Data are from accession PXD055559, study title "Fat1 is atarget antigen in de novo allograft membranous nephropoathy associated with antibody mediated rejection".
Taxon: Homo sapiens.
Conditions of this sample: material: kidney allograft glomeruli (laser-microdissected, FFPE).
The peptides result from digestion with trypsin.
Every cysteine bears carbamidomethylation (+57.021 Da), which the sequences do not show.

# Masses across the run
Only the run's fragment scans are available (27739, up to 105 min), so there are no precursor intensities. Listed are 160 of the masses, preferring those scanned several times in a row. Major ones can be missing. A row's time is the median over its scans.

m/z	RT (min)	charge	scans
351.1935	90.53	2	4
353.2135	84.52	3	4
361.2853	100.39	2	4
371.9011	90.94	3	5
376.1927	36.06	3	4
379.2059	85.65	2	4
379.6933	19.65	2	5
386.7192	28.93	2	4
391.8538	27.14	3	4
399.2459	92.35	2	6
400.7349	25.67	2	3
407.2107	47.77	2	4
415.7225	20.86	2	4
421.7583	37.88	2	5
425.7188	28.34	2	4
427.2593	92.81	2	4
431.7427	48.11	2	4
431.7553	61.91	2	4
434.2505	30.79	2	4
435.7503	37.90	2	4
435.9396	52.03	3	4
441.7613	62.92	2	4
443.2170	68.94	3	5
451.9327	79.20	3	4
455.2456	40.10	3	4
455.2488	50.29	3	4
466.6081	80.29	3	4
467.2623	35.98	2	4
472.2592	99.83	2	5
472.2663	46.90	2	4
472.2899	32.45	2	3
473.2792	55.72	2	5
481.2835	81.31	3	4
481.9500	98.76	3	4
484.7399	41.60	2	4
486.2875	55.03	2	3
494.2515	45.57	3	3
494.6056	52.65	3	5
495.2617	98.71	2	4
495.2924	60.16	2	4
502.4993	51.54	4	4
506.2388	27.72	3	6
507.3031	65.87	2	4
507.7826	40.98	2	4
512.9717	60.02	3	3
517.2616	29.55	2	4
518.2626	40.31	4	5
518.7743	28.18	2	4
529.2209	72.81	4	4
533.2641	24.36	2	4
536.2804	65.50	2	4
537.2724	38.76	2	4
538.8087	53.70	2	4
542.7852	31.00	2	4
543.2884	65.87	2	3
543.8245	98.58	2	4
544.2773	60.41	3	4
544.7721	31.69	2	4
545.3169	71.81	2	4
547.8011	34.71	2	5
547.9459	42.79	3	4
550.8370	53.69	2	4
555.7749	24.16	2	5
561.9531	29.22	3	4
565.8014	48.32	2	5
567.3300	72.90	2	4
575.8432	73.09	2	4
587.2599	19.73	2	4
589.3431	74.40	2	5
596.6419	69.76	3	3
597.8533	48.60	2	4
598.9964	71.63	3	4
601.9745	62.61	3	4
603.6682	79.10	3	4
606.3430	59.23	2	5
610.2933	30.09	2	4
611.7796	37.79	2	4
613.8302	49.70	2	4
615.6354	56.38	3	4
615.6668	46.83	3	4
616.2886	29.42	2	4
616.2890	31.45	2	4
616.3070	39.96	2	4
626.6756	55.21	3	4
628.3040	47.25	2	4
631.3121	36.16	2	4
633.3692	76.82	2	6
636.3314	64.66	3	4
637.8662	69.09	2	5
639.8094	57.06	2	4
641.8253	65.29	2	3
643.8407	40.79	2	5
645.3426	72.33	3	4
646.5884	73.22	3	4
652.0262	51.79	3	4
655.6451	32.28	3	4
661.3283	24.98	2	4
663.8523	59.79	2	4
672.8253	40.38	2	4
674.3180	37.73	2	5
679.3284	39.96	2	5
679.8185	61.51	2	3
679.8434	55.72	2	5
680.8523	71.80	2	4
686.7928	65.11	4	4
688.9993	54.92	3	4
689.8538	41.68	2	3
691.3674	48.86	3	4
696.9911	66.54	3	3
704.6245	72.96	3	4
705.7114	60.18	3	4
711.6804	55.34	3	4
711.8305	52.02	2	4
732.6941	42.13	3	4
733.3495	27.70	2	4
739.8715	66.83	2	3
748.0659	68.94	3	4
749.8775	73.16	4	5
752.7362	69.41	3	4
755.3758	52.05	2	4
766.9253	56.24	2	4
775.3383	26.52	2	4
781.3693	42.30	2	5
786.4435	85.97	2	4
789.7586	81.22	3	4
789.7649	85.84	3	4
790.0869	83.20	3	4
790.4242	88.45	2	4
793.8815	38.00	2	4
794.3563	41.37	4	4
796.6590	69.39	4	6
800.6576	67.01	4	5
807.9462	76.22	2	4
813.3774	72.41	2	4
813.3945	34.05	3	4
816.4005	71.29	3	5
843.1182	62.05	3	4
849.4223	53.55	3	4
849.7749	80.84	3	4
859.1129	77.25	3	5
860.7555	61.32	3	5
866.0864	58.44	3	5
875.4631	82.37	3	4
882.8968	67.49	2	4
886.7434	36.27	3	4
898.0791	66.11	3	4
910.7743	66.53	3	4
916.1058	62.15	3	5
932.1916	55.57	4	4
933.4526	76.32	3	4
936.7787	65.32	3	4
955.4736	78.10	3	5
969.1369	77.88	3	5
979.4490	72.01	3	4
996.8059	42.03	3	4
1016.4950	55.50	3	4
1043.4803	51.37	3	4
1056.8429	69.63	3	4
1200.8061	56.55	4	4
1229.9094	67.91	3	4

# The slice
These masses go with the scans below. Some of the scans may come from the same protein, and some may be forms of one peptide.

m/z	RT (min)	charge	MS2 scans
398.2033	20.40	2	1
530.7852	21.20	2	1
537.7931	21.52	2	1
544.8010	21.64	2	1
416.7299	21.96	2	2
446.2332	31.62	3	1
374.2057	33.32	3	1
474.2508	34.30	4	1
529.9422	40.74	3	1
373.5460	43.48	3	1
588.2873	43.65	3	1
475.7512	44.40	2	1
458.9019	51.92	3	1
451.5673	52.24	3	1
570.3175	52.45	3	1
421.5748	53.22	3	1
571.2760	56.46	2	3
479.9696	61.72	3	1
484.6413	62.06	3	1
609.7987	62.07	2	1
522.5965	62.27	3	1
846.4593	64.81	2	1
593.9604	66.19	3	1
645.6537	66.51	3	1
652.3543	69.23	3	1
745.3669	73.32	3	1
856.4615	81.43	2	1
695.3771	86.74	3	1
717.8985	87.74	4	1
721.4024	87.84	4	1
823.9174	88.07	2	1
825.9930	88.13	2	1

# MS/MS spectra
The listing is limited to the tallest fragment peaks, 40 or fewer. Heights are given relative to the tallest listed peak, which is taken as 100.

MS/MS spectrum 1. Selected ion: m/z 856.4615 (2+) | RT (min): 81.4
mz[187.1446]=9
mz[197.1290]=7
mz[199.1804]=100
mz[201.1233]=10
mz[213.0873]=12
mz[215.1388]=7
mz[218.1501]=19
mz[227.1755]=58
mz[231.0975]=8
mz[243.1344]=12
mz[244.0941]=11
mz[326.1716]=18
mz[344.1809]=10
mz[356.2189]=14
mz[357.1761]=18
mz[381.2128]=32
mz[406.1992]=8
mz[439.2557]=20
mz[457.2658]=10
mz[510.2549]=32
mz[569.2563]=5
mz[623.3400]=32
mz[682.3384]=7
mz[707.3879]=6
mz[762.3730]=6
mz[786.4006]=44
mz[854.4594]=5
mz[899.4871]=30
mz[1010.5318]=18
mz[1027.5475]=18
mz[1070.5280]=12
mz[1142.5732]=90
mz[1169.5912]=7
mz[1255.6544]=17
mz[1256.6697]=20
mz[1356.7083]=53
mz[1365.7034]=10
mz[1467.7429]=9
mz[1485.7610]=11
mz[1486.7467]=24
Plausible peptides:
1. LLETIDQLYLEYAK, probability 99%
Annotation: {"199.1804": "a2", "1142.5732": "y9", "227.1755": "b2", "1356.7083": "y11", "786.4006": "y6", "623.3400": "y5", "381.2128": "y3", "510.2549": "y4", "899.4871": "y7", "439.2557": "b4-18", "218.1501": "y2", "357.1761": "int IDQ", "1027.5475": "y8", "326.1716": "int LET-18", "1255.6544": "y10", "356.2189": "b3", "243.1344": "int LE", "213.0873": "int ET-18", "1485.7610": "y12", "244.0941": "int DQ", "201.1233": "y2-17", "457.2658": "b4", "344.1809": "int LET", "187.1446": "int TI-28", "1467.7429": "y12-18", "231.0975": "int ET", "406.1992": "int YLE", "197.1290": "int TI-18", "215.1388": "int TI"}

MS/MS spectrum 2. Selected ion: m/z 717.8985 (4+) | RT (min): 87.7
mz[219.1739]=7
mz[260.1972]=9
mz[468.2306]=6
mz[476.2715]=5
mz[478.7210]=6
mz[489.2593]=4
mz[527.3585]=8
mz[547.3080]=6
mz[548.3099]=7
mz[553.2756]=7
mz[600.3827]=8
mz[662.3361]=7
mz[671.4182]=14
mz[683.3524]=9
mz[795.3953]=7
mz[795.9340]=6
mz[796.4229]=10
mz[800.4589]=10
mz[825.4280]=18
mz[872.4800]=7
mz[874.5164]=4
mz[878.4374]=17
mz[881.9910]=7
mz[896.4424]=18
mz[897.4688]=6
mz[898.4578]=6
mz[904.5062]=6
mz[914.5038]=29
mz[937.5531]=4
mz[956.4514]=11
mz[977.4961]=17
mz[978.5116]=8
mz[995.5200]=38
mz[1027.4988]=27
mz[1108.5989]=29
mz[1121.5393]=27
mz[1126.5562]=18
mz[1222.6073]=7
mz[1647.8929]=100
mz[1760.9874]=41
Plausible peptides:
1. SALSGHLETVILGLLK(me)TPAQYDASELK, probability 85%
Annotation: {"1647.8929": "y15", "1760.9874": "y16", "995.5200": "b10", "1108.5989": "b11", "1121.5393": "y10", "896.4424": "b9", "977.4961": "b10-18", "878.4374": "b9-18", "260.1972": "y2", "662.3361": "y6", "795.3953": "b8", "553.2756": "b6", "872.4800": "y16-17^2+", "1222.6073": "y11", "547.3080": "y5", "795.9340": "y14^2+", "468.2306": "y8-18^2+", "476.2715": "y4", "489.2593": "b10-18^2+", "874.5164": "b17^2+", "937.5531": "y17^2+"}

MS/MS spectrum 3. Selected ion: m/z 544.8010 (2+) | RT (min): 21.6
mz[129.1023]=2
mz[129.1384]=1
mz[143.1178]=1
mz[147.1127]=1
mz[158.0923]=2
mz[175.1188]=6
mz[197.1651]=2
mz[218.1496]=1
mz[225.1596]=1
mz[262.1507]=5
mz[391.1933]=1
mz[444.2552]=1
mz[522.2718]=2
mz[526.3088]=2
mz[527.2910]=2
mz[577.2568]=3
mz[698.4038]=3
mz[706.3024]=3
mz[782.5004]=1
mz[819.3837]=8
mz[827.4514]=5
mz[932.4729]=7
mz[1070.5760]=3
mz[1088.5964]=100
Plausible peptides:
1. (me2)-KLLEGEESR, probability 85%
2. K(me2)LLEGEESR, probability 5%
Same sequence; the site is what is uncertain.
Annotation, assuming the first: {"1088.5964": "p", "819.3837": "y7", "932.4729": "y8", "175.1188": "y1", "827.4514": "b7", "262.1507": "y2", "706.3024": "y6", "577.2568": "y5", "698.4038": "b6", "158.0923": "y1-17", "391.1933": "y3", "129.1384": "a1"}

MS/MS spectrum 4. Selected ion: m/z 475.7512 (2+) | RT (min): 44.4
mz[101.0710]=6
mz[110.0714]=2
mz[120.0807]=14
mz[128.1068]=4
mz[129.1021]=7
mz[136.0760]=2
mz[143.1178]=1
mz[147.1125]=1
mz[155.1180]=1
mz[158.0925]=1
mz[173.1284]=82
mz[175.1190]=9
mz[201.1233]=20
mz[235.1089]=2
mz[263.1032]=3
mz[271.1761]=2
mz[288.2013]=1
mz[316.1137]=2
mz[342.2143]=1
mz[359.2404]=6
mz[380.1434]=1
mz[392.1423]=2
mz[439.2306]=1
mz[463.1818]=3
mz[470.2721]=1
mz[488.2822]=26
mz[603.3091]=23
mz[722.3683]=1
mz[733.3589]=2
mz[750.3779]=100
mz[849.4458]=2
Plausible peptides:
1. TVFDEAIR, probability 99%
Annotation: {"750.3779": "y6", "173.1284": "a2", "488.2822": "y4", "603.3091": "y5", "201.1233": "b2", "120.0807": "imm F", "175.1190": "y1", "359.2404": "y3", "463.1818": "int FDEA", "263.1032": "int FD", "392.1423": "int FDE", "849.4458": "y7", "271.1761": "y2-17", "316.1137": "int DEA", "235.1089": "int FD-28", "158.0925": "y1-17", "288.2013": "y2", "342.2143": "y3-17", "470.2721": "y4-18"}

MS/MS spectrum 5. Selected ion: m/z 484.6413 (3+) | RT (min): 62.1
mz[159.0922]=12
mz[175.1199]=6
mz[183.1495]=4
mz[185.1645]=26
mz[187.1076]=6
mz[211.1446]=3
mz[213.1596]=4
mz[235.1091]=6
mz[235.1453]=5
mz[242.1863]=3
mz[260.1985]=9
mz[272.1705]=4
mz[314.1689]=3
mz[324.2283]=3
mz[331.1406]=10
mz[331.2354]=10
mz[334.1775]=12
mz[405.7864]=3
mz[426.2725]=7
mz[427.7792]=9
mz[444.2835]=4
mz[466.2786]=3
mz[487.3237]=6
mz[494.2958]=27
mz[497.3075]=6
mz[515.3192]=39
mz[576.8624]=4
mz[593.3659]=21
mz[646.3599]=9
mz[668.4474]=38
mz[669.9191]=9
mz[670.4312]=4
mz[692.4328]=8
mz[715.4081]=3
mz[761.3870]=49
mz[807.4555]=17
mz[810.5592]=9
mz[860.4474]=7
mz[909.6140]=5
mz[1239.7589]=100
Plausible peptides:
1. LVSGWVK(me)PIIIGR, probability 90%
Annotation: {"1239.7589": "y11", "668.4474": "y6", "185.1645": "a2", "159.0922": "imm W", "331.1406": "int SGW", "810.5592": "y7", "669.9191": "y12^2+", "175.1199": "y1", "187.1076": "int VS", "909.6140": "y8", "576.8624": "y10^2+", "213.1596": "b2", "183.1495": "int PI-28", "324.2283": "int PII", "211.1446": "int PI", "405.7864": "y7^2+", "242.1863": "int VK(me)"}

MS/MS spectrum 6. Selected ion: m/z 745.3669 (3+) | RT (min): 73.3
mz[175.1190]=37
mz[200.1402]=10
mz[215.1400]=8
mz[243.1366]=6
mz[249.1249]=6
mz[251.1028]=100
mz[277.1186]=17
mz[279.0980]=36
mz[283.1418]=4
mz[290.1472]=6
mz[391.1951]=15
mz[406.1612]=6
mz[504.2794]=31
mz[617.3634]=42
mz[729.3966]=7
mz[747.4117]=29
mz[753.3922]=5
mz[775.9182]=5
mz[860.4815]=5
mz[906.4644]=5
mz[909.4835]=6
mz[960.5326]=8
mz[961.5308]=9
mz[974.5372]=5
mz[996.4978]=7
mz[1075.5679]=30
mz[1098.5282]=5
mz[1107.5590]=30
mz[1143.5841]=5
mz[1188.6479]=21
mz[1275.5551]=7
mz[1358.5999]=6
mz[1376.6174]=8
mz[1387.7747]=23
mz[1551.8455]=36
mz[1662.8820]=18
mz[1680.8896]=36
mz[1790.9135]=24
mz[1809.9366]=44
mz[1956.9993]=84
Plausible peptides:
1. DYFEEYGK(me)IDTIEIITDR, probability 85%
Annotation: {"251.1028": "a2", "617.3634": "y5", "175.1190": "y1", "279.0980": "b2", "504.2794": "y4", "1075.5679": "y9", "1790.9135": "y15-18", "1387.7747": "y12", "1188.6479": "y10", "1662.8820": "y14-17", "277.1186": "int FE", "391.1951": "y3", "200.1402": "int GK(me)", "961.5308": "y8 13C", "960.5326": "y8", "215.1400": "int TI", "290.1472": "y2", "1358.5999": "b11-17", "249.1249": "int FE-28", "406.1612": "int FEE", "243.1366": "int IE", "775.9182": "y13^2+"}

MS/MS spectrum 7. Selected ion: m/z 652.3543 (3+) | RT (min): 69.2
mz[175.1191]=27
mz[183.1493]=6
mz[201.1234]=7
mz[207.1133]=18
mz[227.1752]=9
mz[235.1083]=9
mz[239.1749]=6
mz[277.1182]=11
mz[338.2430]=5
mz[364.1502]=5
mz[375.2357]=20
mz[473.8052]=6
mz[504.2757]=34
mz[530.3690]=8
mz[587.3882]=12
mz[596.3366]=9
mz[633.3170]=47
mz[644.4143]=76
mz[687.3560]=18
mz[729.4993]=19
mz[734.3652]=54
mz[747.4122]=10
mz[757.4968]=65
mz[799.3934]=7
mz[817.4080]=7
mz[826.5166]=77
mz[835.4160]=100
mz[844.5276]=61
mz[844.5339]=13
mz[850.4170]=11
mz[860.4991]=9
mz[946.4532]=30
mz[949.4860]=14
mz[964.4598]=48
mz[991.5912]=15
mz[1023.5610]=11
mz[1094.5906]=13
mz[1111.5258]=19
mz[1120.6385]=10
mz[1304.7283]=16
Plausible peptides:
1. K(me2)LFIGGLSFETTEESLR, probability 85%
Annotation: {"835.4160": "y7", "826.5166": "b8-18", "644.4143": "b6", "757.4968": "b7", "844.5276": "b8", "734.3652": "y6", "964.4598": "y8", "633.3170": "y5", "504.2757": "y4", "946.4532": "y8-18", "175.1191": "y1", "375.2357": "y3", "1111.5258": "y9", "729.4993": "a7", "207.1133": "int SF-28", "1304.7283": "b12-18", "991.5912": "b9", "587.3882": "b5", "277.1182": "int FE", "1120.6385": "b10", "235.1083": "int SF", "530.3690": "b4", "201.1234": "int LS", "817.4080": "y7-18", "364.1502": "int SFE"}

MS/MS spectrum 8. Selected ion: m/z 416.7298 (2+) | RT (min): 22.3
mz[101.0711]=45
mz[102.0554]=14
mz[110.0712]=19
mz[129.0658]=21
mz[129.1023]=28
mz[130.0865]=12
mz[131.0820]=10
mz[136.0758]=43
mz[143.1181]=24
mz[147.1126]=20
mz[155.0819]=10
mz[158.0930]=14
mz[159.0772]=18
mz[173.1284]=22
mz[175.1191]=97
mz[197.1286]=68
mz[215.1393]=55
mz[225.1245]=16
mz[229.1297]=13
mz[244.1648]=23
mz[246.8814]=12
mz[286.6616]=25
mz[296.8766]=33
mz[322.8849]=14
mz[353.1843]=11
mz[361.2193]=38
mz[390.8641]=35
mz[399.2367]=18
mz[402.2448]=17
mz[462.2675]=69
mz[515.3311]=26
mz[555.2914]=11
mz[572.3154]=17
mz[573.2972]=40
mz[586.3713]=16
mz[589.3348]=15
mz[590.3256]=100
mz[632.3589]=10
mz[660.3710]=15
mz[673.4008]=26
Plausible peptides:
1. LEQTSVR, probability 90%
2. ELQTSVR, probability 5%
The peaks leave doubt about the order of one residue pair.
Annotation, assuming the first: {"590.3256": "y5", "175.1191": "y1", "462.2675": "y4", "215.1393": "a2", "101.0711": "imm Q", "573.2972": "y5-17", "361.2193": "y3", "286.6616": "y5-18^2+", "572.3154": "y5-18", "225.1245": "b2-18", "158.0930": "y1-17", "102.0554": "imm E", "353.1843": "b3-18"}
Another precursor seems to contribute: TGSALVQR (2+), giving b2 159.0772, y3 402.2448, y4 515.3311, y5 586.3713, y6 673.4008

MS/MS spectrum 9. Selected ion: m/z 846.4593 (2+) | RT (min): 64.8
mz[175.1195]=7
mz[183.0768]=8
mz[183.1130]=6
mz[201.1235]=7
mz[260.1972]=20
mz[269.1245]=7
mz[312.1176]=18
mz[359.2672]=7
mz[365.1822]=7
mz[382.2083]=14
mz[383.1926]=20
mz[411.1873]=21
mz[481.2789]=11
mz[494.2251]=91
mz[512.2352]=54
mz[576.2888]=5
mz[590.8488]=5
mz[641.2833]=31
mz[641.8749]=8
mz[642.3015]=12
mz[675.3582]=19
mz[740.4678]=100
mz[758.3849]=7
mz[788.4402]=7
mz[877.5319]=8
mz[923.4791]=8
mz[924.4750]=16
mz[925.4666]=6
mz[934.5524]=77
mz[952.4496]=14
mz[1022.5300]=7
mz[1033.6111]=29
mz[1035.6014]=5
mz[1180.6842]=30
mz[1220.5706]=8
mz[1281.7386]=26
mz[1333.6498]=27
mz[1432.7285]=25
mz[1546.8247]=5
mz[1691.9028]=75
Plausible peptides:
1. (pyro)-QAEVTFVGHPGNLVIK, probability 99%
Annotation: {"740.4678": "y7", "494.2251": "b5-18", "934.5524": "y9", "512.2352": "b5", "641.2833": "b6-18", "1180.6842": "y11", "1033.6111": "y10", "1333.6498": "b13", "1281.7386": "y12", "1432.7285": "b14", "411.1873": "b4", "260.1972": "y2", "383.1926": "a4", "312.1176": "b3", "952.4496": "b9", "382.2083": "int PGNL", "481.2789": "int PGNLV", "183.0768": "b2", "1220.5706": "b12", "877.5319": "y8", "269.1245": "int PGN", "359.2672": "y3", "201.1235": "int VT", "758.3849": "b7", "183.1130": "int VT-18", "590.8488": "y11^2+"}

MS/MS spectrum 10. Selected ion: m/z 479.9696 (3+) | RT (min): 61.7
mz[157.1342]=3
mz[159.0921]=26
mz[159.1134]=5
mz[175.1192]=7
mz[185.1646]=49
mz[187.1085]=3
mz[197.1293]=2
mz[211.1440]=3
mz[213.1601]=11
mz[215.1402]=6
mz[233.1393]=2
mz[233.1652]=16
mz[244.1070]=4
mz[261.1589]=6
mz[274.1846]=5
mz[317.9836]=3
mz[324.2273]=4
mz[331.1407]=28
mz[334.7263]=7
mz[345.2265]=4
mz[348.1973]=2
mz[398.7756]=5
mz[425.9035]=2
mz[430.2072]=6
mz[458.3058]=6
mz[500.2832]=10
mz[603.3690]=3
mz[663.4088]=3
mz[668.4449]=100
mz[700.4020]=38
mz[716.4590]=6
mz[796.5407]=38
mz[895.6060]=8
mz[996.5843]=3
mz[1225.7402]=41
Relative to scan 5, this peptide measures about 14.02 Da lighter. The peaks in common include that scan's b2, y1 and y6. Moved by the same mass, divided by the ion's charge: that scan's y7 to 796.5407, y7^2+ to 398.7756, y8 to 895.6060, y11 to 1225.7402.
Plausible peptides:
1. LVSGWVKPIIIGR, probability 99%
Annotation: {"668.4449": "y6", "185.1646": "a2", "1225.7402": "y11", "796.5407": "y7", "331.1407": "int SGW", "159.0921": "imm W", "213.1601": "b2", "895.6060": "y8", "334.7263": "y6^2+", "175.1192": "y1", "430.2072": "int VSGW", "458.3058": "y4", "398.7756": "y7^2+", "159.1134": "int VS-28", "244.1070": "int GW", "345.2265": "y3", "324.2273": "int PII", "187.1085": "int VS", "211.1440": "int PI"}

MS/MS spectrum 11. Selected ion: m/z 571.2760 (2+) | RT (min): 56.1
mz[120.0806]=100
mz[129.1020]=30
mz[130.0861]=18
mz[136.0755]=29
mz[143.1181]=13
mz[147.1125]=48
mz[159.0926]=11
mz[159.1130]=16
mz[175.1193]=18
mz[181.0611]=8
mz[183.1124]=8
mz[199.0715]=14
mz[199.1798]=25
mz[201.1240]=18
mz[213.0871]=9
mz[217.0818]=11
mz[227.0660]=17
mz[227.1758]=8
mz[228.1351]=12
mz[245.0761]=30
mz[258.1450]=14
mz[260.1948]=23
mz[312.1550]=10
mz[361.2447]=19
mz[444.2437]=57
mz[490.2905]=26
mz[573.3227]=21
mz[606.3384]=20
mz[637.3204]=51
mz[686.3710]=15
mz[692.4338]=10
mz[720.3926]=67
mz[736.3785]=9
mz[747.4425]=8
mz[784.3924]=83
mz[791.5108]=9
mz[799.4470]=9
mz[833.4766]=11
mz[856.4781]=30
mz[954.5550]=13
Plausible peptides:
1. EDIFM(ox)ETLK, probability 99%
Annotation: {"120.0806": "imm F", "784.3924": "y6", "720.3926": "y6-64", "637.3204": "y5", "147.1125": "y1", "245.0761": "b2", "129.1020": "y1-18", "490.2905": "y4", "260.1948": "y2", "573.3227": "y5-64", "361.2447": "y3", "130.0861": "y1-17", "227.0660": "b2-18", "833.4766": "y7-64", "217.0818": "a2"}

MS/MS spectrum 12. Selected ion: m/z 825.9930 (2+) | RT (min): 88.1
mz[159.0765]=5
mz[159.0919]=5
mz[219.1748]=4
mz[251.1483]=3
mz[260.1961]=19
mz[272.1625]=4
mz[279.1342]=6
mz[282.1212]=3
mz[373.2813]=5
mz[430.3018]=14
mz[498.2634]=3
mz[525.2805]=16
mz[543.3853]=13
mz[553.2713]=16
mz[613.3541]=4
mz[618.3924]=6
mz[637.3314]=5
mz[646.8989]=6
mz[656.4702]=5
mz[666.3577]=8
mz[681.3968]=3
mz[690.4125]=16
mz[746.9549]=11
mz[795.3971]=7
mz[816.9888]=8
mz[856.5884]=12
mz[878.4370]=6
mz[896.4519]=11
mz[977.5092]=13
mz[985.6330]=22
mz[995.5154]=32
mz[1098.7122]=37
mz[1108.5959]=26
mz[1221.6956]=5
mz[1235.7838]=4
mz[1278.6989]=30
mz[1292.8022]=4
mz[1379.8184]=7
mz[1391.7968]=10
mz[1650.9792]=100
Against scan 2, this peptide measures about 1217.59 Da lighter. Shared peaks include that scan's b6, b8, b9, b10, b11 and y2. Moved by the same mass: scan 2's y15 to 430.3018 (y4 here), y16 to 543.3853 (y5 here).
Plausible peptides:
1. SALSGHLETVILGLLK, probability 99%
Annotation: {"1650.9792": "p", "1098.7122": "y10", "995.5154": "b10", "1278.6989": "b13", "1108.5959": "b11", "985.6330": "y9", "260.1961": "y2", "525.2805": "a6", "690.4125": "y13^2+", "553.2713": "b6", "430.3018": "y4", "977.5092": "b10-18", "543.3853": "y5", "856.5884": "y8", "746.9549": "y14^2+", "896.4519": "b9", "1391.7968": "b14", "666.3577": "b7", "816.9888": "p-18^2+", "1379.8184": "y13", "795.3971": "b8", "646.8989": "y12^2+", "878.4370": "b9-18", "618.3924": "y11^2+", "159.0765": "b2", "1221.6956": "b12", "656.4702": "y6", "373.2813": "y3", "1292.8022": "y12", "272.1625": "b3", "1235.7838": "y11", "282.1212": "int SGH", "251.1483": "int HL", "498.2634": "b10^2+"}

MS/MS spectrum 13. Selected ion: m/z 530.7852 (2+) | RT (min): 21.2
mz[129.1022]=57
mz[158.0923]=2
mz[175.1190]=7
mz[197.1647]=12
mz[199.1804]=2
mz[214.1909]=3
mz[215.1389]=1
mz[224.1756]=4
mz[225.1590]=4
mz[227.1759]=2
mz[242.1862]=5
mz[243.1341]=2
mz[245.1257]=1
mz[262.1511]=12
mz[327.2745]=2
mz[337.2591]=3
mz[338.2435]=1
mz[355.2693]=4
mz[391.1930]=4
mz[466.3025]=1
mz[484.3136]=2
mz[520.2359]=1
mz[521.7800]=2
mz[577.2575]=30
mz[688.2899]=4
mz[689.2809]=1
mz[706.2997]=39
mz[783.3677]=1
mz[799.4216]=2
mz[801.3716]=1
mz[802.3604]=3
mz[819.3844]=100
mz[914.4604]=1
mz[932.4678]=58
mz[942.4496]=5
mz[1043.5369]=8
Against scan 3, this peptide measures about 28.03 Da lighter. Recurring here: scan 3's y1, y2, y3, y5, y6, y7 and y8. Shifted by that mass: scan 3's b7 to 799.4216.
Plausible peptides:
1. KLLEGEESR, probability 99%
Annotation: {"819.3844": "y7", "932.4678": "y8", "706.2997": "y6", "577.2575": "y5", "262.1511": "y2", "175.1190": "y1", "242.1862": "b2", "224.1756": "b2-18", "688.2899": "y6-18", "391.1930": "y3", "225.1590": "b2-17", "355.2693": "b3", "337.2591": "b3-18", "214.1909": "a2", "802.3604": "y7-17", "521.7800": "p-18^2+", "799.4216": "b7", "199.1804": "int LL-28", "484.3136": "b4", "158.0923": "y1-17", "227.1759": "int LL", "327.2745": "a3", "243.1341": "int LE", "338.2435": "b3-17", "801.3716": "y7-18", "215.1389": "int LE-28", "245.1257": "y2-17", "466.3025": "b4-18", "914.4604": "y8-18", "520.2359": "y4"}

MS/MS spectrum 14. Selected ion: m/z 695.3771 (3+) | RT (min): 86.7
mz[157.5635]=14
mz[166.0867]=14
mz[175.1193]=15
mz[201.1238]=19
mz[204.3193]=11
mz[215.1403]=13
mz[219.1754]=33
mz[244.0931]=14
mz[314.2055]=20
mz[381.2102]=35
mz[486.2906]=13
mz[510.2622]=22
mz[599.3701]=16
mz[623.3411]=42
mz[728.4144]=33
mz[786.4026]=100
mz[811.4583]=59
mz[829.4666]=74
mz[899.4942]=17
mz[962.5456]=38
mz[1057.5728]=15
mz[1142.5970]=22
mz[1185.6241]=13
Compared with scan 1, this peptide measures about 372.20 Da heavier. The peaks in common include scan 1's y3, y4, y5, y6 and y7. Moved by the same mass: scan 1's b2 to 599.3701 (b5 here), b3 to 728.4144 (b6 here), b4 to 829.4666 (b7 here).
Plausible peptides:
1. TEK(me)LLETIDQLYLEYAK, probability 70%
2. TE(me)KLLETIDQLYLEYAK, probability 15%
Same sequence; the site is what is uncertain.
Annotation, assuming the first: {"786.4026": "y6", "829.4666": "b7", "811.4583": "b7-18", "623.3411": "y5", "381.2102": "y3", "728.4144": "b6", "510.2622": "y4", "201.1238": "y2-17", "899.4942": "y7", "599.3701": "b5", "1057.5728": "b9", "244.0931": "int DQ", "1185.6241": "b10", "486.2906": "b4", "215.1403": "int TI"}

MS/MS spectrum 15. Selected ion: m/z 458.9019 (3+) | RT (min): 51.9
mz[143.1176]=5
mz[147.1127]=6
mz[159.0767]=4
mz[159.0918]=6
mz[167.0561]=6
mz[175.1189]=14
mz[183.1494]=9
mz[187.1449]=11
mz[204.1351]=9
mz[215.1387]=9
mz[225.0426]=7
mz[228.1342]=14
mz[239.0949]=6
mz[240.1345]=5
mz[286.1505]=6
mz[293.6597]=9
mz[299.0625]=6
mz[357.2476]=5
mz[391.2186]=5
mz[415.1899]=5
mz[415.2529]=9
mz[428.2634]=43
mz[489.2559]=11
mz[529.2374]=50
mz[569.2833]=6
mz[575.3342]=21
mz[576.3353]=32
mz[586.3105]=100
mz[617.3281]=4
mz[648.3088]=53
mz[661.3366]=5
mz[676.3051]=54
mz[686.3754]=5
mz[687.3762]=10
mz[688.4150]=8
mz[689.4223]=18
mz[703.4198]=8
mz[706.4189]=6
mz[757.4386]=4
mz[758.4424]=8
Plausible peptides:
1. REENFLPWQR, probability 99%
Annotation: {"586.3105": "y4", "676.3051": "b5", "648.3088": "a5", "529.2374": "b4", "175.1189": "y1", "489.2559": "y3", "293.6597": "y4^2+", "569.2833": "y4-17", "159.0918": "imm W", "286.1505": "b2", "415.1899": "b3"}
Another precursor seems to contribute: AGVIFPVGR (2+), giving b3 228.1342, y4 428.2634, y5 575.3342, y6 688.4150

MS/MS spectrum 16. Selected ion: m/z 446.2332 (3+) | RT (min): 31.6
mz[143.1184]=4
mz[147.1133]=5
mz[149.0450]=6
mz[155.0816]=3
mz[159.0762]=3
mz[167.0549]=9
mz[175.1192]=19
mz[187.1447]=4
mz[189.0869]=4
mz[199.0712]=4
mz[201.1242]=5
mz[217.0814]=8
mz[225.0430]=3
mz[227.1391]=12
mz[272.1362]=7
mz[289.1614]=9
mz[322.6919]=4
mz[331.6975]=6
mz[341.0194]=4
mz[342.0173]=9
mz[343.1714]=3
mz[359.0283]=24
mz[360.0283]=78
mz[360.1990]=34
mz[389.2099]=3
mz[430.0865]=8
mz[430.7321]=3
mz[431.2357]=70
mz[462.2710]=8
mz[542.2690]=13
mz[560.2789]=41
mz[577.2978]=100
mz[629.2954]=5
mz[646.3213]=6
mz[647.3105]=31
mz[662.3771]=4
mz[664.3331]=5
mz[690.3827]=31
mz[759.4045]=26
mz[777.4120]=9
Plausible peptides:
1. SK(me2)FADLSEAANR, probability 85%
Annotation: {"577.2978": "b5", "431.2357": "y4", "560.2789": "y5", "360.1990": "y3", "647.3105": "y6", "690.3827": "b6", "759.4045": "b7-18", "175.1192": "y1", "542.2690": "y5-18", "227.1391": "b2-17", "777.4120": "b7", "289.1614": "y2", "462.2710": "b4", "217.0814": "int SE", "272.1362": "y2-17", "629.2954": "y6-18", "201.1242": "int LS", "189.0869": "int SE-28", "199.0712": "int SE-18", "343.1714": "y3-17", "389.2099": "b7^2+"}

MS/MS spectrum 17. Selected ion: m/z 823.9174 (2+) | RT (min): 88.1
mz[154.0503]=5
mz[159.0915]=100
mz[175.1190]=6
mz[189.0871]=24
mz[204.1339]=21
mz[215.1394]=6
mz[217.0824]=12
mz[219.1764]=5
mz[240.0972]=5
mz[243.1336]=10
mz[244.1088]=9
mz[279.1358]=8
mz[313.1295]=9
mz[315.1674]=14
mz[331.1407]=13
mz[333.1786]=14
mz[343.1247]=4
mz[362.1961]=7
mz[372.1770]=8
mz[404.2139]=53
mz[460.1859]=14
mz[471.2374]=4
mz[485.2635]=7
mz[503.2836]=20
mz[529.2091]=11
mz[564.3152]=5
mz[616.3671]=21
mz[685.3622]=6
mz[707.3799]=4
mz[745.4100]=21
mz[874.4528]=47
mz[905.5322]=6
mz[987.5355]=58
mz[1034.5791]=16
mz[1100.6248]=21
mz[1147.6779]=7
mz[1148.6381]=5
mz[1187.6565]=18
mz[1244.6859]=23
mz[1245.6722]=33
Plausible peptides:
1. SEWGSLLEELVAEGK, probability 99%
Annotation: {"159.0915": "imm W", "987.5355": "y9", "404.2139": "y4", "874.4528": "y8", "189.0871": "a2", "1244.6859": "y12", "1100.6248": "y10", "745.4100": "y7", "616.3671": "y6", "204.1339": "y2", "503.2836": "y5", "1187.6565": "y11", "333.1786": "y3", "460.1859": "b4", "315.1674": "y3-18", "331.1407": "int WGS", "217.0824": "b2", "529.2091": "b5-18", "243.1336": "int LE", "313.1295": "int WGS-18", "244.1088": "int WG", "372.1770": "int LEE", "485.2635": "int LLEE", "215.1394": "int LE-28"}

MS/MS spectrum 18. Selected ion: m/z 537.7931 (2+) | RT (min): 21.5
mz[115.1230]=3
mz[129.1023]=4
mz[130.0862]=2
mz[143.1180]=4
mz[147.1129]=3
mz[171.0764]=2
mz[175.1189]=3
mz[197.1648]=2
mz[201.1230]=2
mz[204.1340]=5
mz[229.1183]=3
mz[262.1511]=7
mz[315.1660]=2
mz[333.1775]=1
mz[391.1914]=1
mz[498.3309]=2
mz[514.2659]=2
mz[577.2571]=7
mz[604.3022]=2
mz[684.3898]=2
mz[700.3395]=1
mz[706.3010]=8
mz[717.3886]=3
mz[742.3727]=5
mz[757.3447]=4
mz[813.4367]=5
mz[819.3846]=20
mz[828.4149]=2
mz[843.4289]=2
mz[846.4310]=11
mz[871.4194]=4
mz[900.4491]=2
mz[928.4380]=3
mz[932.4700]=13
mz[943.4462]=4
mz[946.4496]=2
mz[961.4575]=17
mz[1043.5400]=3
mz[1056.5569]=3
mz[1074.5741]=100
Relative to scan 13, the neutral mass is about 14.02 Da heavier. Recurring here: that scan's y1, y2, y3, y5, y6, y7 and y8. Moved by the same mass: that scan's b4 to 498.3309, b7 to 813.4367.
Plausible peptides:
1. K(me)LLEGEESR, probability 90%
Annotation: {"1074.5741": "p", "819.3846": "y7", "932.4700": "y8", "706.3010": "y6", "262.1511": "y2", "577.2571": "y5", "813.4367": "b7", "175.1189": "y1", "115.1230": "a1", "684.3898": "b6", "498.3309": "b4", "391.1914": "y3"}

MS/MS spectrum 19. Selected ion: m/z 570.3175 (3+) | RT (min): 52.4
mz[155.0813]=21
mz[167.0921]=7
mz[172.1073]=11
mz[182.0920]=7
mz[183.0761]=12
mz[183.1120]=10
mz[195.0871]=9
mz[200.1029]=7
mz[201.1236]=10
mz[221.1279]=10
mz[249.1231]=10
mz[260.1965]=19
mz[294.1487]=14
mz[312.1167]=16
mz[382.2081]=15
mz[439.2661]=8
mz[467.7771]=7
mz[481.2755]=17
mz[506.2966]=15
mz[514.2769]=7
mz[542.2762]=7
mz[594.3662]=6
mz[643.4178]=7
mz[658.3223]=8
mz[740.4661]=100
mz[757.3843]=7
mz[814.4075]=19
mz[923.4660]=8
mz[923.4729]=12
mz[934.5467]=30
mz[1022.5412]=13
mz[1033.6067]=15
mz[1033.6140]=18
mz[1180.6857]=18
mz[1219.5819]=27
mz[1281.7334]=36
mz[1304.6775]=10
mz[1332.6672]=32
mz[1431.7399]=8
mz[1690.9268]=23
Against scan 9, the neutral mass is about 17.03 Da heavier. The peaks in common include that scan's y2, y7, y9, y10, y11 and y12. Moved by the same mass: that scan's b2 to 200.1029.
Plausible peptides:
1. QAEVTFVGHPGNLVIK, probability 99%
Annotation: {"740.4661": "y7", "1281.7334": "y12", "1332.6672": "b13-18", "934.5467": "y9", "1219.5819": "b12-18", "155.0813": "int PG", "814.4075": "b8-18", "260.1965": "y2", "1180.6857": "y11", "1033.6140": "y10", "481.2755": "int PGNLV", "312.1167": "b3-17", "382.2081": "int PGNL", "183.0761": "b2-17", "172.1073": "a2", "183.1120": "int VT-18", "221.1279": "int TF-28", "201.1236": "int VT", "249.1231": "int TF", "195.0871": "int GH", "439.2661": "y8^2+", "658.3223": "b6-18", "1431.7399": "b14-18", "643.4178": "y6", "182.0920": "b2-18", "167.0921": "int GH-28", "757.3843": "b7-18", "467.7771": "y9^2+", "200.1029": "b2"}

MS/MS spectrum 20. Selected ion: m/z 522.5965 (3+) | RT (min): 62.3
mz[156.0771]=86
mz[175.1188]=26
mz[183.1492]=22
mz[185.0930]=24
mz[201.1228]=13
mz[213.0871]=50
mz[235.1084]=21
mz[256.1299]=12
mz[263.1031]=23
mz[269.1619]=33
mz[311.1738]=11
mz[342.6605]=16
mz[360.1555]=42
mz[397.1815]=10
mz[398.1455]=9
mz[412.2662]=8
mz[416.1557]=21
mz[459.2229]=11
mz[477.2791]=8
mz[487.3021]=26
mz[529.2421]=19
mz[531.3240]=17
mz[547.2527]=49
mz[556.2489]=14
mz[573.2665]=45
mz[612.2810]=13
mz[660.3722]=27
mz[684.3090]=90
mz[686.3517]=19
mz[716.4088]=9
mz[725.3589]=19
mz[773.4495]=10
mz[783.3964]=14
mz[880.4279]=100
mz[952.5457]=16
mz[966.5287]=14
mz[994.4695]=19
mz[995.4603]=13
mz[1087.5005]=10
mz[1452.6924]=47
Plausible peptides:
1. LPDFVNPVHYDLH, probability 99%
Annotation: {"880.4279": "y7", "684.3090": "y5", "156.0771": "y1", "213.0871": "int PD", "547.2527": "y4", "1452.6924": "y12", "573.2665": "int PDFVN", "360.1555": "int PDF", "269.1619": "y2", "185.0930": "int PD-28", "263.1031": "int DF", "183.1492": "a2", "416.1557": "int HYD", "235.1084": "int DF-28", "529.2421": "y4-18", "725.3589": "int PVHYDL", "994.4695": "y8", "686.3517": "b6", "342.6605": "y5^2+", "783.3964": "b7", "612.2810": "int PVHYD", "459.2229": "int PDFV", "311.1738": "int VNP"}

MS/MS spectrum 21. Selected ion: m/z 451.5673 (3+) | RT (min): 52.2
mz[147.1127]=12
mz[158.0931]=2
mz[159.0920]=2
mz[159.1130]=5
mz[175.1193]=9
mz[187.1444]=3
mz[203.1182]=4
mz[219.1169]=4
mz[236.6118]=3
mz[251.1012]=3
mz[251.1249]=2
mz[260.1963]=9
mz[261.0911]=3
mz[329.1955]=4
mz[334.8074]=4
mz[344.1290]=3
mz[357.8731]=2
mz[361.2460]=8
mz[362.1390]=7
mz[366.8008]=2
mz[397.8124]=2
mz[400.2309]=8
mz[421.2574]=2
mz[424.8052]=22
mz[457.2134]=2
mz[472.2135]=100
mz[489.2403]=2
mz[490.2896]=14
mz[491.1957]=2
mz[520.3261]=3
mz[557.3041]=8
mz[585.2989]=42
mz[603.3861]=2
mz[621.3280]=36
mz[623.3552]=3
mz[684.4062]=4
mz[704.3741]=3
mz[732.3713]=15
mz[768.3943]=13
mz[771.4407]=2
Relative to scan 11, this peptide measures about 211.14 Da heavier. Recurring here: that scan's y1, y2, y3 and y4.
Plausible peptides:
1. AREDIFMETLK, probability 99%
Annotation: {"472.2135": "b4", "585.2989": "b5", "621.3280": "y5", "732.3713": "b6", "490.2896": "y4", "768.3943": "y6", "147.1127": "y1", "260.1963": "y2", "361.2460": "y3", "557.3041": "a5", "362.1390": "int MET", "329.1955": "a3", "344.1290": "int MET-18", "261.0911": "int ME", "704.3741": "a6", "236.6118": "b4^2+"}

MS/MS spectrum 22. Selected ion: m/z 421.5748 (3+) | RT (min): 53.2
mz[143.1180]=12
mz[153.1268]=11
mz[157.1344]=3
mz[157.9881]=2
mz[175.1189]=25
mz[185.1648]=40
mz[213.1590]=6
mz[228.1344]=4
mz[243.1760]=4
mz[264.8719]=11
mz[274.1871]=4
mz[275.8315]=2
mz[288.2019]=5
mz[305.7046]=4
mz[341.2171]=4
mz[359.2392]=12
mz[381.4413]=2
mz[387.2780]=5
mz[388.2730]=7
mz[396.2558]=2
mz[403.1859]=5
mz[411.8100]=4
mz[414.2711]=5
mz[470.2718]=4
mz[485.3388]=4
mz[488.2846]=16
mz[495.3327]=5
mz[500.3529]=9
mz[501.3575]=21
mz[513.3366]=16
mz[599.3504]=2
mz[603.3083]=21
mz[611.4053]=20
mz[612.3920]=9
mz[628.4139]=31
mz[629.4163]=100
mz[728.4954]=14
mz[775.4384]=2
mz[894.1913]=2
Against scan 4, the neutral mass is about 312.21 Da heavier. The peaks in common include scan 4's y1, y2, y3, y4 and y5. Moved by the same mass: that scan's b2 to 513.3366 (b5 here).
Plausible peptides:
1. GLK(me)TVFDEAIR, probability 85%
Annotation: {"175.1189": "y1", "603.3083": "y5", "488.2846": "y4", "513.3366": "b5", "359.2392": "y3", "143.1180": "a2", "495.3327": "b5-18", "288.2019": "y2", "414.2711": "b4", "470.2718": "y4-18", "396.2558": "b4-18", "775.4384": "b7"}

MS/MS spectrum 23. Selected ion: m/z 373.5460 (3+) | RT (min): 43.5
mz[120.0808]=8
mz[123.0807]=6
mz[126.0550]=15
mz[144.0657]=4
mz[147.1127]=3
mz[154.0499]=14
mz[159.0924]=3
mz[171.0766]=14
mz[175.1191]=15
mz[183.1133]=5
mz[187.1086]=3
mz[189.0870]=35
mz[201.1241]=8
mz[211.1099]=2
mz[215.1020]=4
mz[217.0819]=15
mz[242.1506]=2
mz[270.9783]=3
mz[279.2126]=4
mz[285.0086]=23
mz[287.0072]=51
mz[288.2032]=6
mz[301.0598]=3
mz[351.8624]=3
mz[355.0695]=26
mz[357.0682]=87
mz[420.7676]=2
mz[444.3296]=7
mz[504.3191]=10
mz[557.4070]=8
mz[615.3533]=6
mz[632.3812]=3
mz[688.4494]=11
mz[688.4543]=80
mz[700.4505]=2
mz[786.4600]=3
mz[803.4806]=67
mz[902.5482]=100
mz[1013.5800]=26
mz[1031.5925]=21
Plausible peptides:
1. SEVDMLK(me2)IR, probability 90%
Annotation: {"902.5482": "y7", "688.4543": "y5", "803.4806": "y6", "189.0870": "a2", "1013.5800": "y8-18", "1031.5925": "y8", "175.1191": "y1", "217.0819": "b2", "444.3296": "y3", "288.2032": "y2", "215.1020": "int VD", "279.2126": "y4^2+", "786.4600": "y6-17", "187.1086": "int VD-28"}

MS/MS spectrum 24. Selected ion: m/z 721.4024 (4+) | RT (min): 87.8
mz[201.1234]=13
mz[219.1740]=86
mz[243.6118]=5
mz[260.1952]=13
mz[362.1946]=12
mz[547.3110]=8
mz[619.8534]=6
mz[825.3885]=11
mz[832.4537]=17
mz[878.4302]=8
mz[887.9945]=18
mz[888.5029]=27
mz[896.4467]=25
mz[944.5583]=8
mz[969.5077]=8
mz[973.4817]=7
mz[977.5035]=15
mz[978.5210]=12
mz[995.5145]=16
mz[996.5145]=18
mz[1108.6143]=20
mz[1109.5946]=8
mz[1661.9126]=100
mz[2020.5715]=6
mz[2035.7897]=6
Plausible peptides:
1. SALSGHLETVILGLLK(me2)TPAQYDASELK, probability 35%
Annotation: {"1661.9126": "y15", "888.5029": "y16^2+ 13C", "896.4467": "b9", "1108.6143": "b11", "996.5145": "b10 13C", "887.9945": "y16^2+", "995.5145": "b10", "977.5035": "b10-18", "201.1234": "int LS", "260.1952": "y2", "825.3885": "y7", "547.3110": "y5", "944.5583": "y17^2+", "878.4302": "b9-18"}

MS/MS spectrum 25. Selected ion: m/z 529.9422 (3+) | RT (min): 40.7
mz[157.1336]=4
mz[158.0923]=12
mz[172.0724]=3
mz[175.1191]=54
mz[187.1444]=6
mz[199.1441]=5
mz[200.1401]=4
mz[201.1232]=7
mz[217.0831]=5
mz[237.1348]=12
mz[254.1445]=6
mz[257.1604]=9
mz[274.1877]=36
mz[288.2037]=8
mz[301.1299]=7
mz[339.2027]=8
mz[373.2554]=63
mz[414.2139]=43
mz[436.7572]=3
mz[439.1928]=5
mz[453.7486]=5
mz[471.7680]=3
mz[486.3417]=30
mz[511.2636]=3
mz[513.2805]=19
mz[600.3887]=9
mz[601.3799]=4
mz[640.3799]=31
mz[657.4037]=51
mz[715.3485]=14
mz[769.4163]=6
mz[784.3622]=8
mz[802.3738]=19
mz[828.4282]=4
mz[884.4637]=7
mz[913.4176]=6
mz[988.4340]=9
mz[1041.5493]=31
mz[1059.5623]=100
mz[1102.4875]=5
Plausible peptides:
1. LYHVSDSEGNLVVR, probability 99%
Annotation: {"373.2554": "y3", "175.1191": "y1", "657.4037": "y6", "414.2139": "b3", "274.1877": "y2", "640.3799": "y6-17", "486.3417": "y4", "513.2805": "b4", "802.3738": "b7", "715.3485": "b6", "237.1348": "int HV", "158.0923": "y1-17", "600.3887": "y5", "988.4340": "b9", "257.1604": "y2-17", "784.3622": "b7-18", "301.1299": "int YH", "769.4163": "y7-17", "913.4176": "b8-18", "1102.4875": "b10", "439.1928": "int HVSD", "217.0831": "int SE", "199.1441": "int VV", "172.0724": "int GN"}

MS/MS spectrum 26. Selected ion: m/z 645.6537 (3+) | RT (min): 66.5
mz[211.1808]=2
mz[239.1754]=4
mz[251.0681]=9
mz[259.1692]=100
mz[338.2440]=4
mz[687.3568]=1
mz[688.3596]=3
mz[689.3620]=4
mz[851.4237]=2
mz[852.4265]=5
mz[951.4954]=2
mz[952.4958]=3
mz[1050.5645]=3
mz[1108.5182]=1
Plausible peptides:
1. AGTQIENIEEDFRDGLK, probability 60%
Annotation: {"1108.5182": "y9"}

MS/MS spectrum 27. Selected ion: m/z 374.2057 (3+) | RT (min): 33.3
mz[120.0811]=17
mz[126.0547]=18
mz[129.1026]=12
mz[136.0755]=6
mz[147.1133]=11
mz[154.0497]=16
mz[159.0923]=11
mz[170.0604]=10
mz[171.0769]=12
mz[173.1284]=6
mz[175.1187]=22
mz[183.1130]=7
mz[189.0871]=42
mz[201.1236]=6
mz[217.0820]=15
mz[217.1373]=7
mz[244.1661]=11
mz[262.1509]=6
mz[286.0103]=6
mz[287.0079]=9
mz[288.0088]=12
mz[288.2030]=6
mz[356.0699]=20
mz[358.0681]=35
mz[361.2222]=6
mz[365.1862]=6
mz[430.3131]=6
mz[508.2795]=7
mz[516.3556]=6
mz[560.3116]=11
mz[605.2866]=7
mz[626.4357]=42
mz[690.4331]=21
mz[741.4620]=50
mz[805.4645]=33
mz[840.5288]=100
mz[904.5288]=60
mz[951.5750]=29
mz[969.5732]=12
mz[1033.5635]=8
Compared with scan 23, this peptide measures about 1.98 Da heavier. The peaks in common include scan 23's b2, y1 and y2. Shifted by that mass: scan 23's y5 to 690.4331, y6 to 805.4645, y7 to 904.5288, y8 to 1033.5635.
Plausible peptides:
1. SEVDM(ox)LK(me)IR, probability 90%
Annotation: {"840.5288": "y7-64", "904.5288": "y7", "741.4620": "y6-64", "626.4357": "y5-64", "189.0871": "a2", "805.4645": "y6", "175.1187": "y1", "690.4331": "y5", "217.0820": "b2", "969.5732": "y8-64", "1033.5635": "y8", "508.2795": "y8-18^2+", "430.3131": "y3", "288.2030": "y2"}

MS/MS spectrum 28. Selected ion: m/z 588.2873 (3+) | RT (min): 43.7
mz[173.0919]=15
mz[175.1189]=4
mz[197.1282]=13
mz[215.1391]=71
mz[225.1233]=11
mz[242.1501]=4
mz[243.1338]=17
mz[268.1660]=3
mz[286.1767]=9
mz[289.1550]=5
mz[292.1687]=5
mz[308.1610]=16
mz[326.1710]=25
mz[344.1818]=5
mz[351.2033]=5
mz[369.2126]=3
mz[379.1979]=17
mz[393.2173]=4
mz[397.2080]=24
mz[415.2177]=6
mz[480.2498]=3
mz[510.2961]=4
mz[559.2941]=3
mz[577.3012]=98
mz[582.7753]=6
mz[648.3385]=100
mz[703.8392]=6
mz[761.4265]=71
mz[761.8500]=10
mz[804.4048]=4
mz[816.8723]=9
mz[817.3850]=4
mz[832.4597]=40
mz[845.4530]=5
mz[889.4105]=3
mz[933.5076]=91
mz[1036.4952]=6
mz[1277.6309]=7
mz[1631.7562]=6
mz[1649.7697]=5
Plausible peptides:
1. LQDEIQNMK(me2)EEMAR, probability 30%
Annotation: {"225.1233": "b2-17", "816.8723": "y13-17^2+", "1277.6309": "y10", "703.8392": "y11^2+", "582.7753": "y9^2+", "1631.7562": "y13-18", "1036.4952": "y8", "1649.7697": "y13", "242.1501": "b2", "175.1189": "y1"}

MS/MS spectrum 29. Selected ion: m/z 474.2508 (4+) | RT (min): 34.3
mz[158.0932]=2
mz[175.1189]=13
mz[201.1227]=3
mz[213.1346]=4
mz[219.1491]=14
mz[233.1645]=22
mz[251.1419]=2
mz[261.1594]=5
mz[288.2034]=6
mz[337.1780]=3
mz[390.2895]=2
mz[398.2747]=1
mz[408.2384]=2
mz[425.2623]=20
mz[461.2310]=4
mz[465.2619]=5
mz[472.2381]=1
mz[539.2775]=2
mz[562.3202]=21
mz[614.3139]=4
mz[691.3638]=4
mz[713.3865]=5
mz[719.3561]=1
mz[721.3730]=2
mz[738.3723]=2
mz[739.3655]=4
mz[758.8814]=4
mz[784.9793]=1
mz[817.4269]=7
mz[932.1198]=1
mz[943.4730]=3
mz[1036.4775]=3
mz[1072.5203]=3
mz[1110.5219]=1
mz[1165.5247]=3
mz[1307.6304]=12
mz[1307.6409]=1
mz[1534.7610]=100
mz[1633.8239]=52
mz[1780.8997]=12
Plausible peptides:
1. IFVGGIK(me)EDTEEHHLR, probability 45%
2. LFVGGIK(me)EDTEEHHLR, probability 45%
Mass alone cannot separate the I and L versions.
Annotation, assuming the first: {"1534.7610": "y13", "1633.8239": "y14", "233.1645": "a2", "562.3202": "y4", "425.2623": "y3", "175.1189": "y1", "1307.6304": "y10", "1780.8997": "y15", "288.2034": "y2", "261.1594": "b2", "691.3638": "y5", "758.8814": "y13-18^2+", "461.2310": "y7^2+", "213.1346": "y3^2+", "1036.4775": "y8", "1165.5247": "y9", "337.1780": "y5-18^2+", "408.2384": "y3-17", "158.0932": "y1-17"}

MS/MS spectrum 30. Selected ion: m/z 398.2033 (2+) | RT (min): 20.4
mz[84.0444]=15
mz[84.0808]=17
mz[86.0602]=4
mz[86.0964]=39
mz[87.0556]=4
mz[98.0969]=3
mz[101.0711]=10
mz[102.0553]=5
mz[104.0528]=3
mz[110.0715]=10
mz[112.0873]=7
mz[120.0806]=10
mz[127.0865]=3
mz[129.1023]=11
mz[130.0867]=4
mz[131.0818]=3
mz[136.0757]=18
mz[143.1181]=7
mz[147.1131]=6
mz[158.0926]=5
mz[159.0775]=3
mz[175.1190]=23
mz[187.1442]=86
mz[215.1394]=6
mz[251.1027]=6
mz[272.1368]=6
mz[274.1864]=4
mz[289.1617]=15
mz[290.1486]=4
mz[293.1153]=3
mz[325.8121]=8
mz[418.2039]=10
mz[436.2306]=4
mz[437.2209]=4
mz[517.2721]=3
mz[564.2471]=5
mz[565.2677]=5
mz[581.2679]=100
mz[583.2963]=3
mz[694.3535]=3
Plausible peptides:
1. TYAADVR, probability 90%
Annotation: {"175.1190": "y1", "136.0757": "imm Y", "112.0873": "imm R-17", "158.0926": "y1-17", "274.1864": "y2", "694.3535": "y6"}

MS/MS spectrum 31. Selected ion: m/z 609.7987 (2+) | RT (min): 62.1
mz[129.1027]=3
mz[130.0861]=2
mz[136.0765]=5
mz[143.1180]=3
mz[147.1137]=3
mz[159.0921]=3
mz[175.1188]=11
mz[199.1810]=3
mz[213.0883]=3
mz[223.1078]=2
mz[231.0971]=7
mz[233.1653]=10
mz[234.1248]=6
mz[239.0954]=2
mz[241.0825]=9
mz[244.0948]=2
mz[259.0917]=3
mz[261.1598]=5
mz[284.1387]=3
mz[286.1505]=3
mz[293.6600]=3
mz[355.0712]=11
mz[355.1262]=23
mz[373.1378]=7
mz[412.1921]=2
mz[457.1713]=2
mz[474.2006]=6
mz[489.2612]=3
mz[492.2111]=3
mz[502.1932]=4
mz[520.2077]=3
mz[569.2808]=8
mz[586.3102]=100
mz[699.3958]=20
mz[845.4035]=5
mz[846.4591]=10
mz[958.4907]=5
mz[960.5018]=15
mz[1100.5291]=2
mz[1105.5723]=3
Against scan 15, this peptide measures about 156.10 Da lighter. Shared peaks include that scan's y1, y3, y4 and y4^2+. Shifted by that mass: scan 15's b3 to 259.0917 (b2 here), b4 to 373.1378 (b3 here), b5 to 520.2077 (b4 here).
Plausible peptides:
1. EENFLPWQR, probability 99%
Annotation: {"586.3102": "y4", "355.1262": "b3-18", "699.3958": "y5", "960.5018": "y7", "175.1188": "y1", "846.4591": "y6", "233.1653": "int FL-28", "241.0825": "b2-18", "569.2808": "y4-17", "231.0971": "a2", "373.1378": "b3", "261.1598": "int FL", "502.1932": "b4-18", "259.0917": "b2", "293.6600": "y4^2+", "159.0921": "imm W", "492.2111": "a4", "520.2077": "b4", "489.2612": "y3", "286.1505": "y2-17", "284.1387": "int PW", "244.0948": "int EN"}

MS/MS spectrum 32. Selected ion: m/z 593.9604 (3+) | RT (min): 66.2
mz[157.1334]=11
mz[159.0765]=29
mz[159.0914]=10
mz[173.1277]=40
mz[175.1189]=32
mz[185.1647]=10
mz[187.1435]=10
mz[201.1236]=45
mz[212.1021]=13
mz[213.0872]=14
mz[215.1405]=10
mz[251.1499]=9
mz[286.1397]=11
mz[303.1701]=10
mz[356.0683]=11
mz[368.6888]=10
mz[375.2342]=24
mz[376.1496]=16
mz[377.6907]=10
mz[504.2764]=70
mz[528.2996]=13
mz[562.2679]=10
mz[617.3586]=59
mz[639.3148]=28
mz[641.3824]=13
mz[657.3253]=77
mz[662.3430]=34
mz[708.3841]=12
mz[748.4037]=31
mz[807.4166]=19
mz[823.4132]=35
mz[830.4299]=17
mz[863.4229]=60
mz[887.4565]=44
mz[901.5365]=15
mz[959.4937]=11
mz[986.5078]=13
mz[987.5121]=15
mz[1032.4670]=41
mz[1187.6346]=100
Plausible peptides:
1. YK(me2)SYSPYDMLESIR, probability 85%
Annotation: {"657.3253": "b5", "504.2764": "y4", "863.4229": "y7", "617.3586": "y5", "201.1236": "int SI", "1032.4670": "b8", "173.1277": "int SI-28", "175.1189": "y1", "748.4037": "y6", "639.3148": "b5-18", "375.2342": "y3", "376.1496": "int PYD", "377.6907": "b6^2+", "303.1701": "b2-17", "368.6888": "b6-18^2+", "562.2679": "y9^2+"}

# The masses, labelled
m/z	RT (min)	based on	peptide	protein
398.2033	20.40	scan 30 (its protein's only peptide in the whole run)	TYAADVR	TRIM68 (rests on one peptide)
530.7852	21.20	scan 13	KLLEGEESR	VIM (or a close relative)
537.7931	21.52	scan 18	K(me)LLEGEESR	VIM (or a close relative)
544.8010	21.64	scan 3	(me2)-KLLEGEESR (site uncertain)	VIM (or a close relative)
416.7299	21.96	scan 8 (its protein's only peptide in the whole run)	LEQTSVR	CASC3 (rests on one peptide)
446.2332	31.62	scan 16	SK(me2)FADLSEAANR	VIM
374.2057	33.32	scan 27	SEVDM(ox)LK(me)IR	ANXA2 (or a close relative)
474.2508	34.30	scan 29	IFVGGIK(me)EDTEEHHLR (I or L uncertain)	HNRNPA2B1 (or a close relative)
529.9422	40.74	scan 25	LYHVSDSEGNLVVR	VIL1
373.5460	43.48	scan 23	SEVDMLK(me2)IR	ANXA2 (or a close relative)
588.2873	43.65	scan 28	LQDEIQNMK(me2)EEMAR (only a guess)	VIM, if the peptide is right
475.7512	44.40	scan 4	TVFDEAIR	RAC1 (or a close relative)
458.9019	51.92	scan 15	REENFLPWQR	ENPEP
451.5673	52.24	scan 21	AREDIFMETLK	AZGP1
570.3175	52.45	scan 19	QAEVTFVGHPGNLVIK	NID1
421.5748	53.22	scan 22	GLK(me)TVFDEAIR	RAC1 (or a close relative)
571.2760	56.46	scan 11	EDIFM(ox)ETLK	AZGP1
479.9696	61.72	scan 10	LVSGWVKPIIIGR	IDH1
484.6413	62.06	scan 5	LVSGWVK(me)PIIIGR	IDH1
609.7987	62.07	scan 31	EENFLPWQR	ENPEP
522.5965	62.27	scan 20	LPDFVNPVHYDLH	ENPEP
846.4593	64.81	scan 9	(pyro)-QAEVTFVGHPGNLVIK	NID1
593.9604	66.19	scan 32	YK(me2)SYSPYDMLESIR	ANXA2 (or a close relative)
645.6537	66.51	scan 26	AGTQIENIEEDFRDGLK (uncertain)	ACTN1, if the peptide is right
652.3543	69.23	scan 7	K(me2)LFIGGLSFETTEESLR	HNRNPA2B1
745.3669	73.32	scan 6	DYFEEYGK(me)IDTIEIITDR	HNRNPA2B1
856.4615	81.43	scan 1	LLETIDQLYLEYAK	ACTN1
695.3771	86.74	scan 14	TEK(me)LLETIDQLYLEYAK (site uncertain)	ACTN1
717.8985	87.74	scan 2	SALSGHLETVILGLLK(me)TPAQYDASELK	ANXA2 (or a close relative)
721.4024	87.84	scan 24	SALSGHLETVILGLLK(me2)TPAQYDASELK (only a guess)	ANXA2 (or a close relative), if the peptide is right
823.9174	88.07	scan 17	SEWGSLLEELVAEGK	PFKL
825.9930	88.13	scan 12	SALSGHLETVILGLLK	ANXA2 (or a close relative)

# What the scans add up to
- Scans 1 and 14: 2 peptides of Alpha-actinin-1 (ACTN1, P12814). These scans cover residues 500-516 of its 892 residues. Scan 26 may belong here too.
- Scans 2, 12, 23, 27 and 32: 4 peptides of Annexin A2 (ANXA2, P07355). These scans cover residues 89-115, 232-245 and 296-304 of its 339 residues. Each could also come from a close relative. Scan 24 may belong here too.
- Scans 3, 13, 16 and 18: 2 peptides of Vimentin (VIM, P08670). These scans cover residues 293-304 and 402-410 of its 466 residues. 1 of the peptides could also come from a close relative. Scan 28 may belong here too.
- Scans 4 and 22: 2 peptides of Ras-related C3 botulinum toxin substrate 1 (RAC1, P63000). These scans cover residues 164-174 of its 192 residues. Each could also come from a close relative.
- Scans 6, 7 and 29: 3 peptides of Heterogeneous nuclear ribonucleoproteins A2/B1 (HNRNPA2B1, P22626). These scans cover residues 22-38 and 114-147 of its 353 residues. 1 of the peptides could also come from a close relative.
- Scans 11 and 21: 2 peptides of Zinc-alpha-2-glycoprotein (AZGP1, P25311). These scans cover residues 92-102 of its 298 residues.
- Scans 15, 20 and 31: 3 peptides of Glutamyl aminopeptidase (ENPEP, Q07075). These scans cover residues 93-105 and 685-694 of its 957 residues.